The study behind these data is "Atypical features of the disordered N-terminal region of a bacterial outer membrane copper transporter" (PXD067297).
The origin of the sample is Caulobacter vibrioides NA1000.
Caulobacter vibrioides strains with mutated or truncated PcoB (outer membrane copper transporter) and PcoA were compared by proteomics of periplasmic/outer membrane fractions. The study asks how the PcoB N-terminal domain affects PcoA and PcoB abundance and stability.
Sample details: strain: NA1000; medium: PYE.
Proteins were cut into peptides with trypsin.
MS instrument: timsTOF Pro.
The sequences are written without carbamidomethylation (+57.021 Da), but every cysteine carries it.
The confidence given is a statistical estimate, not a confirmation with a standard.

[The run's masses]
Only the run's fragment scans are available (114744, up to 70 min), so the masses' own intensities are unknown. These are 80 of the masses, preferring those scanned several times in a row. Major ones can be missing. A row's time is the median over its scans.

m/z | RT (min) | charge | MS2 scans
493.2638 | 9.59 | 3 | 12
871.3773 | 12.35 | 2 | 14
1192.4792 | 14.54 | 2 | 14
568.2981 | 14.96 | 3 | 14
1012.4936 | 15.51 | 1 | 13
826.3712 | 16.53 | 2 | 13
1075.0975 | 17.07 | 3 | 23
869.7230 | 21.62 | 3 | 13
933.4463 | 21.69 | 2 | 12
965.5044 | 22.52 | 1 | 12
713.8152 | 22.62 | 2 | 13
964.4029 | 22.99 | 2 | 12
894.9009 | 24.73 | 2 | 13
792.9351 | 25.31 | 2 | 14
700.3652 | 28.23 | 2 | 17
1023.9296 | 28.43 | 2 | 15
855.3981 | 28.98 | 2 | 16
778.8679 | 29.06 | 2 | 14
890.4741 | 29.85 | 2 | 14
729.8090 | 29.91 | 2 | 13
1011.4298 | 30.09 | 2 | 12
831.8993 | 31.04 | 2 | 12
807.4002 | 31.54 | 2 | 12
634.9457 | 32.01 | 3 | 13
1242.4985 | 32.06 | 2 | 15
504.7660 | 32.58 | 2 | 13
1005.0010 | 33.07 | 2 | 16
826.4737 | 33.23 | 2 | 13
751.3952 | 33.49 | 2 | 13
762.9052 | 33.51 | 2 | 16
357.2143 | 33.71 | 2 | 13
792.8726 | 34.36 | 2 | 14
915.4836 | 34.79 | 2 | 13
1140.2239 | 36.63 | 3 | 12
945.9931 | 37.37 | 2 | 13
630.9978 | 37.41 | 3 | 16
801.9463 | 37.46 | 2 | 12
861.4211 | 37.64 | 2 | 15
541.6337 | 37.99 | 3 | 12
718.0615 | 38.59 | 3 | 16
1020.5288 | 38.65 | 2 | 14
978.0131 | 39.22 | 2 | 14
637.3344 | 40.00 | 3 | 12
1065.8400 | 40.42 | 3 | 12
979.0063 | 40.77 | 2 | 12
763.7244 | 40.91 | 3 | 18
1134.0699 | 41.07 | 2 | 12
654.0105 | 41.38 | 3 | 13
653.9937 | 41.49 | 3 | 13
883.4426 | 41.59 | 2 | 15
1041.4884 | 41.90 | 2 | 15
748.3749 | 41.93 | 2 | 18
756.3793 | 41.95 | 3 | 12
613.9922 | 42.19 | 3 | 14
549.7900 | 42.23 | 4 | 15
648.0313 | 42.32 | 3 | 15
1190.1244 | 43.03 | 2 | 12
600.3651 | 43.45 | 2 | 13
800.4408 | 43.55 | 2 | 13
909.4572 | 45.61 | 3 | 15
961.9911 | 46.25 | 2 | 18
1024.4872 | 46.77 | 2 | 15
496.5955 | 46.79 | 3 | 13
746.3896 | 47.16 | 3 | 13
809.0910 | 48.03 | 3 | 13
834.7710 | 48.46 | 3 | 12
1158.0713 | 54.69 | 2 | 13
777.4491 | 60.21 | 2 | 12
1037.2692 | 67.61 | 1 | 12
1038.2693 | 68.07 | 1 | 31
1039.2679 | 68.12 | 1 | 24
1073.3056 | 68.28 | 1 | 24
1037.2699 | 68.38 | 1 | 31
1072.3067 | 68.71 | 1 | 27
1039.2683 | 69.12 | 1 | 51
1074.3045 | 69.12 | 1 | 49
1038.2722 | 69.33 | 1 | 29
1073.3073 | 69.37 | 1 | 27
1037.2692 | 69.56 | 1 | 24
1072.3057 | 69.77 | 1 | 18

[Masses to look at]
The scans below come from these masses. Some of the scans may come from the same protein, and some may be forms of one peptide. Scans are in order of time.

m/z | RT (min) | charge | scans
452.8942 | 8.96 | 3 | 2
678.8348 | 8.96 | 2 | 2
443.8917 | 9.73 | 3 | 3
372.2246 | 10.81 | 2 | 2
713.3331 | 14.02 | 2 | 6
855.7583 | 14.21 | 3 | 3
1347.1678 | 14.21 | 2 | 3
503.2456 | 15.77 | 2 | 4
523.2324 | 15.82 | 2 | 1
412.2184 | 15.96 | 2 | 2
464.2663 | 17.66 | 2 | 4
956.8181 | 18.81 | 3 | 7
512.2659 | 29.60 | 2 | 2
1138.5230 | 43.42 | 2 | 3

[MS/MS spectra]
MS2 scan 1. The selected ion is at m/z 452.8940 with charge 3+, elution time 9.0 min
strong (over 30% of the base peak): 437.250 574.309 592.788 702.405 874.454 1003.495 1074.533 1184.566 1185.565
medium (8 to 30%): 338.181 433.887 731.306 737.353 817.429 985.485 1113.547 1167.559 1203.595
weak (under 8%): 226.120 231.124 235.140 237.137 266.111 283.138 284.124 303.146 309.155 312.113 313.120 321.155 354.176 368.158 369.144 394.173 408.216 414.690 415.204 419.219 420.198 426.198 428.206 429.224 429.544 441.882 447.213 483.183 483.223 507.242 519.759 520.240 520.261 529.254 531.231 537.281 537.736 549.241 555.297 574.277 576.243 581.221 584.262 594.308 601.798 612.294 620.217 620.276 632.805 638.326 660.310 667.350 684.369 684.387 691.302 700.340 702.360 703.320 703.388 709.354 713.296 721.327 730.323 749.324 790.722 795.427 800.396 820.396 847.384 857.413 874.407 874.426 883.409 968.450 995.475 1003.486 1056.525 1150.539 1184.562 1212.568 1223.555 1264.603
Peptide: GPQAEGDKHVYR, 99%
Source protein: Tat pathway signal sequence domain protein (CCNA_03909, A0A0H3ID02)
Ion assignments:
y2 +YR	338.181
y3 +V	437.250
y4 +H	574.309
y5 +K	702.405
y6 +D	817.429
y7 +G	874.454
y8 +E	1003.495
y9 +A	1074.533
y10^2+ +Q	601.798
y11^3+ +P	433.887
b3 +GPQ	283.138
b4 +A	354.176
b5 +E	483.223
y2-17	321.155
y6-17	800.396
y8-18	985.485
y9-18	1056.525
y9-17^2+	529.254
y10-17	1185.565
y10-18^2+	592.788
b3-17	266.111
p-17^3+	447.213
int(PQ)	226.120
int(PQAE)	426.198

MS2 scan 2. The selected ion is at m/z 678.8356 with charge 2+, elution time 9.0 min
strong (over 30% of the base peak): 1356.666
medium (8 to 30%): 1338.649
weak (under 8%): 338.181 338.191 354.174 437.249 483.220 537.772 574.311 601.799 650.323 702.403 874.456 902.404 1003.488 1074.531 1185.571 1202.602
The same neutral mass as scan 1, at another charge and at about the same time. The peaks in common include that scan's y2, y3, y4, y5, y7, y8, y9 and y10^2+.
Peptide: GPQAEGDKHVYR, 99%
Source protein: Tat pathway signal sequence domain protein (CCNA_03909, A0A0H3ID02)
Ion assignments:
y2 +YR	338.181
y3 +V	437.249
y4 +H	574.311
y5 +K	702.403
y7 +GD	874.456
y8 +E	1003.488
y9 +A	1074.531
y9^2+	537.772
y10 +Q	1202.602
y10^2+	601.799
y11^2+ +P	650.323
b4	354.174
b5 +E	483.220
y10-17	1185.571
b9-18	902.404
p	1356.666

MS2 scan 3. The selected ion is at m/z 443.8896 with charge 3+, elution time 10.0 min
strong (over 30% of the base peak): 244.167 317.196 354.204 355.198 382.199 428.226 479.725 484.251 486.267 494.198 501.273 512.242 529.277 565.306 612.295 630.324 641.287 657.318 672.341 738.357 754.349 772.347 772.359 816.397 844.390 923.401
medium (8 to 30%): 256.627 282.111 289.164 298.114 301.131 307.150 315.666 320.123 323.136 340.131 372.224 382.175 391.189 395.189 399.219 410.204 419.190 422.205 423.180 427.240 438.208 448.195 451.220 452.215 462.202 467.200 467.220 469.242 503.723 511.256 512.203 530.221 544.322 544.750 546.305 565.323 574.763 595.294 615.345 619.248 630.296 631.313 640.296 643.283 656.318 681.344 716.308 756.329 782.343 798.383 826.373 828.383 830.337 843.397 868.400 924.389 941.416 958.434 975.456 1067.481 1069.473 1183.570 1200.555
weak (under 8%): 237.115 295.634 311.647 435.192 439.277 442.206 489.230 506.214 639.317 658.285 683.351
Peptide: KRDEEWNQPK, 99%
Source protein: Tat pathway signal sequence domain protein (CCNA_03909, A0A0H3ID02)
Ion assignments:
y2 +PK	244.167
y3 +Q	372.224
y4 +N	486.267
y5 +W	672.341
b4	529.277
b6 +EW	844.390
b7 +N	958.434
b7^2+	479.725
b9 +QP	1183.570
y3-17	355.198
y4-17	469.242
b4-18	511.256
b4-17	512.242
b4-17^2+	256.627
b5-18	640.296
b5-17	641.287
b6-18	826.373
b7-17	941.416
b8-17	1069.473
a6	816.397
p-17^3+	438.208
int(RDEE)	530.221

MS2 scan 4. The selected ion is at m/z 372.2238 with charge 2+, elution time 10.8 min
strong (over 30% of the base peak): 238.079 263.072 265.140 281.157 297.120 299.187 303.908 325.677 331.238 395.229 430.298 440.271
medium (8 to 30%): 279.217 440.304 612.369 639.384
Peptide: NQAVIAK, 80%
Source protein: Tat pathway signal sequence domain protein (CCNA_03909, A0A0H3ID02), if the peptide is right
Ion assignments:
y3 +IAK	331.238
y4 +V	430.298
y6-17	612.369
b3-17	297.120

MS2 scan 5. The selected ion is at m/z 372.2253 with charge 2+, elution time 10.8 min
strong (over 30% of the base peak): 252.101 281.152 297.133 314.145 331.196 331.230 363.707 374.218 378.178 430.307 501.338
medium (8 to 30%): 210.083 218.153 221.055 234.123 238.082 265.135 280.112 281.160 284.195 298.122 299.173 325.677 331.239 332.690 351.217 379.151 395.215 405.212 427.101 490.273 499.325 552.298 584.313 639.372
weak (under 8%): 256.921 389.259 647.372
Peptide: NQAVIAK, 95%
Source protein: Tat pathway signal sequence domain protein (CCNA_03909, A0A0H3ID02)
Ion assignments:
y2 +AK	218.153
y3 +I	331.230
y4 +V	430.307
y5 +A	501.338
b3 +NQA	314.145
p-17^2+	363.707
int(AVI)	284.195
int(QAV)	299.173

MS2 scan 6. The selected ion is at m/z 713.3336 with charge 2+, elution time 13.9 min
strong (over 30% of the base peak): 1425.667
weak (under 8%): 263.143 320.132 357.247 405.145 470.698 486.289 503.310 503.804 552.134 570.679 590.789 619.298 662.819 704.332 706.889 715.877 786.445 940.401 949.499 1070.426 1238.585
Peptide: TSGCAYKGDEPIK, 90%
Source protein: Tat pathway signal sequence domain protein (CCNA_03909, A0A0H3ID02)
Ion assignments:
y3 +PIK	357.247
y4 +E	486.289
y7 +KGD	786.445
y8 +Y	949.499
y10^2+ +CA	590.789
y11^2+ +G	619.298
y12^2+ +S	662.819
b9	940.401
b9^2+	470.698
p-18^2+	704.332
p	1425.667

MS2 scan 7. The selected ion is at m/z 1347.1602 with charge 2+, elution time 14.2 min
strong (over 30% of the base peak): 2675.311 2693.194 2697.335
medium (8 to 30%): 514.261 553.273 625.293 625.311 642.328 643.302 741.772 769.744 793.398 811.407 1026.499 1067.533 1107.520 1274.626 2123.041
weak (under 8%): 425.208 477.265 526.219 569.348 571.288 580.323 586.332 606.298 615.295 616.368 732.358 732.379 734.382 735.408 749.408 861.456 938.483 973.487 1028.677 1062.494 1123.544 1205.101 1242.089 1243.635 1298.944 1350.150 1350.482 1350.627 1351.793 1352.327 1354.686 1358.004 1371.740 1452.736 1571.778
Peptide: VNAGQTAPAQQGQAQPGQTQPGTTTKQ, 90%
Source protein: Tat pathway signal sequence domain protein (CCNA_03909, A0A0H3ID02)
Ion assignments:
y4	477.265
y7 +PGT	732.379
y12	1243.635
y20^2+	1026.499
y21 +A	2123.041
y24^2+ +GQT	1205.101
b6	571.288
b7 +A	642.328
b10 +PAQ	938.483
b12 +QG	1123.544
y13-17	1354.686
b6-18	553.273
b7-17	625.293
b9-17	793.398

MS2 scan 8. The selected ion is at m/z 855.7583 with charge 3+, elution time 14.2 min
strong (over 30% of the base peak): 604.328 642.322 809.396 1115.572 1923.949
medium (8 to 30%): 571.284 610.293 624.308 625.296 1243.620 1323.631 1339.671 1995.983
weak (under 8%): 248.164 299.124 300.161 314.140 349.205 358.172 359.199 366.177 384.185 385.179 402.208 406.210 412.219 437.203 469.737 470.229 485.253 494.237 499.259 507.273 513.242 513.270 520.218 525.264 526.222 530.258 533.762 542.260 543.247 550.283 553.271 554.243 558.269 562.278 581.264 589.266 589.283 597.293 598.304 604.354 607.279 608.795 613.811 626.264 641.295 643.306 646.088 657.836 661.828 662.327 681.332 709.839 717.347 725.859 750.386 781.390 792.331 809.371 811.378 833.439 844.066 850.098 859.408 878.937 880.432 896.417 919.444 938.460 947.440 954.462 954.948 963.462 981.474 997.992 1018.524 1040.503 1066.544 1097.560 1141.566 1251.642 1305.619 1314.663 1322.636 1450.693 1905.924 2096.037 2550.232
Against scan 7, this peptide measures about 128.05 Da lighter. Recurring here: scan 7's b6 and b7. Moved by the same mass: that scan's y4 to 349.205 (y3 here), y7 to 604.328 (y6 here), y12 to 1115.572 (y11 here).
Peptide: VNAGQTAPAQQGQAQPGQTQPGTTTK, 99%
Source protein: Tat pathway signal sequence domain protein (CCNA_03909, A0A0H3ID02)
Ion assignments:
y2 +TK	248.164
y3 +T	349.205
y5 +GT	507.273
y6 +P	604.328
y8 +TQ	833.439
y10 +GQ	1018.524
y11 +P	1115.572
y12 +Q	1243.620
y13 +A	1314.663
y13^2+	657.836
y15^2+ +GQ	750.386
y19	1923.949
y20^2+ +A	997.992
y21 +T	2096.037
b5	470.229
b6 +T	571.284
b7 +A	642.322
b10 +PAQ	938.460
b11 +Q	1066.544
b14 +GQA	1322.636
b15 +Q	1450.693
y11-18	1097.560
y12-17^2+	613.811
y19-18	1905.924
b6-18	553.271
b7-18	624.308
b7-17	625.296
b14-17	1305.619
p-17^3+	850.098
int(QTQ)	358.172
int(PGQT)	384.185
int(PAQQGQ)	610.293

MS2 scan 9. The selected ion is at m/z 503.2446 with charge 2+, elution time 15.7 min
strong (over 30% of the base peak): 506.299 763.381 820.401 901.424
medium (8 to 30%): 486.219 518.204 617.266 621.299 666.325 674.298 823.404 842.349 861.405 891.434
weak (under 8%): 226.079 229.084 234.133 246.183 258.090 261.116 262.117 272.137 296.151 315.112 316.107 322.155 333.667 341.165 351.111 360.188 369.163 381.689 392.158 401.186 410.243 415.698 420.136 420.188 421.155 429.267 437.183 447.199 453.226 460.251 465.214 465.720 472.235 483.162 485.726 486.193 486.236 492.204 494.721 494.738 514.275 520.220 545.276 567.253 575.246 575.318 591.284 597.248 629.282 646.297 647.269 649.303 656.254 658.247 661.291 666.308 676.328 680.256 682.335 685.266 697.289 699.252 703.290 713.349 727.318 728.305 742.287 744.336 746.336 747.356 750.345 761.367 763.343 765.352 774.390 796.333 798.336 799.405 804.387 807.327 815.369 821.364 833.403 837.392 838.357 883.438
Peptide: NAGPCPYVK, 99%
Source protein: Tat pathway signal sequence domain protein (CCNA_03909, A0A0H3ID02)
Ion assignments:
y2 +VK	246.183
y4 +PY	506.299
y5 +C	666.325
y5^2+	333.667
y6 +P	763.381
y7 +G	820.401
y8 +A	891.434
b6	597.248
y5-17	649.303
b3-17	226.079
b4-18	322.155
b5-17	483.162
b7-18	742.287
b8-17	842.349
p-17^2+	494.738
int(PC)	258.090
int(GPC)	315.112
int(CPY)	421.155
int(PCPY)	518.204
int(CPYV)	520.220

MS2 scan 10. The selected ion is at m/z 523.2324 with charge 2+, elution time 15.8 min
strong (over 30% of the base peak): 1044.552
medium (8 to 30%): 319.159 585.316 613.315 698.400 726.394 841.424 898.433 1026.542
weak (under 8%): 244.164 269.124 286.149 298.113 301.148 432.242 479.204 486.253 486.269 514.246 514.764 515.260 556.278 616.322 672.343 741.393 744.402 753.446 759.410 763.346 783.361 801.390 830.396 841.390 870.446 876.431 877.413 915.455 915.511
Relative to scan 3, the neutral mass is about 284.20 Da lighter. Shared peaks include that scan's y2, y4 and y5.
Peptide: DEEWNQPK, 90%
Source protein: Tat pathway signal sequence domain protein (CCNA_03909, A0A0H3ID02)
Ion assignments:
y2 +PK	244.164
y4 +NQ	486.269
y5 +W	672.343
y6 +E	801.390

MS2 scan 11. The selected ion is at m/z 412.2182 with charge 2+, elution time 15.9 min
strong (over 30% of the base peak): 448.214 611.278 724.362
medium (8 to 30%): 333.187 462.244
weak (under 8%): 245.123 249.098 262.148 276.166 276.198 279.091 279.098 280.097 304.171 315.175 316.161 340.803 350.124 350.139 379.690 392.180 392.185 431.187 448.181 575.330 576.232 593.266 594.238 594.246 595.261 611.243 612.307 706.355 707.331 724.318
Peptide: VLYDASR, 99%
Source protein: Tat pathway signal sequence domain protein (CCNA_03909, A0A0H3ID02)
Ion assignments:
y2 +SR	262.148
y3 +A	333.187
y4 +D	448.214
y5 +Y	611.278
y6 +L	724.362
y2-17	245.123
y3-18	315.175
y3-17	316.161
y4-17	431.187
y5-18	593.266
y5-17	594.246
y6-18	706.355
y6-17	707.331
int(YD)	279.098
int(LYD)	392.180

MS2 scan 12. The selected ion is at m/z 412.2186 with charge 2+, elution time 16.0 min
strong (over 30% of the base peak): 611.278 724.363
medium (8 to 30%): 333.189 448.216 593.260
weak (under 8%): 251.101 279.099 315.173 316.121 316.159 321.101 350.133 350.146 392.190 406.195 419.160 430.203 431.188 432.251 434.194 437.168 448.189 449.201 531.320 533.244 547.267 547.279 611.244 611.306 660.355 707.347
The same precursor as scan 11 and at about the same time. Recurring here: that scan's y3, y4, y5 and y6.
Peptide: VLYDASR, 99%
Source protein: Tat pathway signal sequence domain protein (CCNA_03909, A0A0H3ID02)
Ion assignments:
y3 +ASR	333.189
y4 +D	448.216
y5 +Y	611.278
y6 +L	724.363
y3-18	315.173
y3-17	316.159
y4-18	430.203
y4-17	431.188
y5-18	593.260
y6-17	707.347
int(YD-28)	251.101
int(YD)	279.099
int(YDA)	350.133
int(YDAS)	437.168

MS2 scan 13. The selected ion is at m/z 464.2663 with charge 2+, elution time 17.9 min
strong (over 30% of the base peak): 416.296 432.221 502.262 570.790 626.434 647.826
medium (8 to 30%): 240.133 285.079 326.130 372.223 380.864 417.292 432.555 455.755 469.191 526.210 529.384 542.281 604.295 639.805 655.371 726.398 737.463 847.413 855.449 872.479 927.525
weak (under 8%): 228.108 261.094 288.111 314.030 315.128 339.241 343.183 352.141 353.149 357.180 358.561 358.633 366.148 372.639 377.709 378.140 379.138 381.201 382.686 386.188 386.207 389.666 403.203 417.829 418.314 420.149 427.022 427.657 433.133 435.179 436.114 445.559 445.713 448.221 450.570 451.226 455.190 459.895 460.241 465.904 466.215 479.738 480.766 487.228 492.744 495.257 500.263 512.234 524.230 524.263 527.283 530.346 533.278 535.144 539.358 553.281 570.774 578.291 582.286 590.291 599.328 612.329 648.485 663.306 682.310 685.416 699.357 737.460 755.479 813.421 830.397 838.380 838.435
Peptide: GDEPIKIR, 98%
Source protein: Tat pathway signal sequence domain protein (CCNA_03909, A0A0H3ID02)
Ion assignments:
y3 +KIR	416.296
y4 +I	529.384
y5 +P	626.434
y6 +E	755.479
b5	512.234
y6-18	737.463
p-17^2+	455.755
p	927.525

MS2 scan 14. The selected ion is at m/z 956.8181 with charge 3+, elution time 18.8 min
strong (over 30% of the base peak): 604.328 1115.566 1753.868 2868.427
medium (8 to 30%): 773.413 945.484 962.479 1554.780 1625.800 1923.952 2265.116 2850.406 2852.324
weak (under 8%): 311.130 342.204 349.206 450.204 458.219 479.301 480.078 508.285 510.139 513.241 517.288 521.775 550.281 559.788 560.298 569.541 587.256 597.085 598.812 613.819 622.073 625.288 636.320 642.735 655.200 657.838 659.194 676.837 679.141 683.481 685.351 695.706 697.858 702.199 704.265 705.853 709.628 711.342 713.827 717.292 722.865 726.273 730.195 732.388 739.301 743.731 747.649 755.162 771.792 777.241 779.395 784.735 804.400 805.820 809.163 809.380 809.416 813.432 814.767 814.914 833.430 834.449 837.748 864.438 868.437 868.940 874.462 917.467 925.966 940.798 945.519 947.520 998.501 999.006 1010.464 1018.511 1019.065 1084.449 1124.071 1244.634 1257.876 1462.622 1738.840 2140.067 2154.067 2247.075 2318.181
Against scan 8, the neutral mass is about 303.18 Da heavier. The peaks in common include that scan's y3, y6, y8, y10, y11, y13^2+ and y19. Shifted by that mass: scan 8's b5 to 773.413 (b7 here), b6 to 874.462 (b8 here), b7 to 945.484 (b9 here), b14 to 1625.800 (b16 here), b15 to 1753.868 (b17 here).
Peptide: FRVNAGQTAPAQQGQAQPGQTQPGTTTK, 99%
Source protein: Tat pathway signal sequence domain protein (CCNA_03909, A0A0H3ID02)
Ion assignments:
y3 +TTK	349.206
y6 +PGT	604.328
y7 +Q	732.388
y8 +T	833.430
y10 +GQ	1018.511
y11 +P	1115.566
y13^2+ +AQ	657.838
y19	1923.952
y19^2+	962.479
b4	517.288
b7 +AGQ	773.413
b8 +T	874.462
b9 +A	945.484
b10^2+ +P	521.775
b13^2+ +AQQ	685.351
b15 +GQ	1554.780
b16 +A	1625.800
b17 +Q	1753.868
b18^2+ +P	925.966
b22	2265.116
y17-17	1738.840
b13-17^2+	676.837
b16-18^2+	804.400
b17-18^2+	868.437
b17-17^2+	868.940
b18-17^2+	917.467
b22-18	2247.075
b22-18^2+	1124.071
p	2868.427

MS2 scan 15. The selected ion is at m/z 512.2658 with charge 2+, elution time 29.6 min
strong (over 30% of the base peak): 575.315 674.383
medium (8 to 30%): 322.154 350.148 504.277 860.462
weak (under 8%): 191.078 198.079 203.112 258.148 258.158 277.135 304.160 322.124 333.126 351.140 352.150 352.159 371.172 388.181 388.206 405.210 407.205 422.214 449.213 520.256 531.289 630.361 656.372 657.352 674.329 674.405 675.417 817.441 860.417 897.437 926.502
Peptide: YWVAVTER, 99%
Source protein: Tat pathway signal sequence domain protein (CCNA_03909, A0A0H3ID02)
Ion assignments:
y2 +ER	304.160
y3 +T	405.210
y4 +V	504.277
y5 +A	575.315
y6 +V	674.383
y7 +W	860.462
b2 +YW	350.148
b3 +V	449.213
b4 +A	520.256
y3-17	388.181
y6-18	656.372
y6-17	657.352
a2	322.154

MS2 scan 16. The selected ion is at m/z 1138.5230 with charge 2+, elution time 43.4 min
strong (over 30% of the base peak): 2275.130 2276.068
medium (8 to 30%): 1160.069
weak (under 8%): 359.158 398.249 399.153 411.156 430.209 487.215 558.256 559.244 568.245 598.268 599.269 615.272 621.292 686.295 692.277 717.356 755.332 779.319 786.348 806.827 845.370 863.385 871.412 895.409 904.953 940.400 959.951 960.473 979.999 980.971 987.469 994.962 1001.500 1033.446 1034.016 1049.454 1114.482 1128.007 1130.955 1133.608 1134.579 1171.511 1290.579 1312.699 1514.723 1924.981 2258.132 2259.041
Peptide: ESAAQAGFTGEIQSLTSGCAYK, 90%
Source protein: Tat pathway signal sequence domain protein (CCNA_03909, A0A0H3ID02)
Ion assignments:
y5	598.268
y7 +TS	786.348
y14	1514.723
y17^2+ +AGF	895.409
y19^2+ +AQ	994.962
b4	359.158
b5 +Q	487.215
b6 +A	558.256
b7 +G	615.272
b9 +FT	863.385
b11 +GE	1049.454
b13 +IQ	1290.579
b9-18	845.370

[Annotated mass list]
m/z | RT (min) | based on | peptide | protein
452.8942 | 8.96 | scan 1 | GPQAEGDKHVYR | Tat pathway signal sequence domain protein (A0A0H3ID02)
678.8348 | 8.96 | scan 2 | GPQAEGDKHVYR | Tat pathway signal sequence domain protein (A0A0H3ID02)
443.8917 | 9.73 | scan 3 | KRDEEWNQPK | Tat pathway signal sequence domain protein (A0A0H3ID02)
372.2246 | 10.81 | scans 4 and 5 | NQAVIAK | Tat pathway signal sequence domain protein (A0A0H3ID02)
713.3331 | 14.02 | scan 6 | TSGCAYKGDEPIK | Tat pathway signal sequence domain protein (A0A0H3ID02)
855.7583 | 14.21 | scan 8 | VNAGQTAPAQQGQAQPGQTQPGTTTK | Tat pathway signal sequence domain protein (A0A0H3ID02)
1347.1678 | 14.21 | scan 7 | VNAGQTAPAQQGQAQPGQTQPGTTTKQ | Tat pathway signal sequence domain protein (A0A0H3ID02)
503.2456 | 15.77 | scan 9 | NAGPCPYVK | Tat pathway signal sequence domain protein (A0A0H3ID02)
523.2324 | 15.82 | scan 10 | DEEWNQPK | Tat pathway signal sequence domain protein (A0A0H3ID02)
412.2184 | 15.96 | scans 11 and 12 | VLYDASR | Tat pathway signal sequence domain protein (A0A0H3ID02)
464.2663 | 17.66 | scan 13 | GDEPIKIR | Tat pathway signal sequence domain protein (A0A0H3ID02)
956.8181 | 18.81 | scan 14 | FRVNAGQTAPAQQGQAQPGQTQPGTTTK | Tat pathway signal sequence domain protein (A0A0H3ID02)
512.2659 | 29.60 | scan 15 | YWVAVTER | Tat pathway signal sequence domain protein (A0A0H3ID02)
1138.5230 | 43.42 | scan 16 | ESAAQAGFTGEIQSLTSGCAYK | Tat pathway signal sequence domain protein (A0A0H3ID02)

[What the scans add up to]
- Scans 1, 2, 3, 5, 6, 7, 8, 9, 10, 11, 12, 13, 14, 15 and 16: 13 peptides of Tat pathway signal sequence domain protein (CCNA_03909, A0A0H3ID02). These scans cover residues 45-54, 62-77, 86-115, 125-151 and 212-240 of its 240 residues. Scan 4 may belong here too.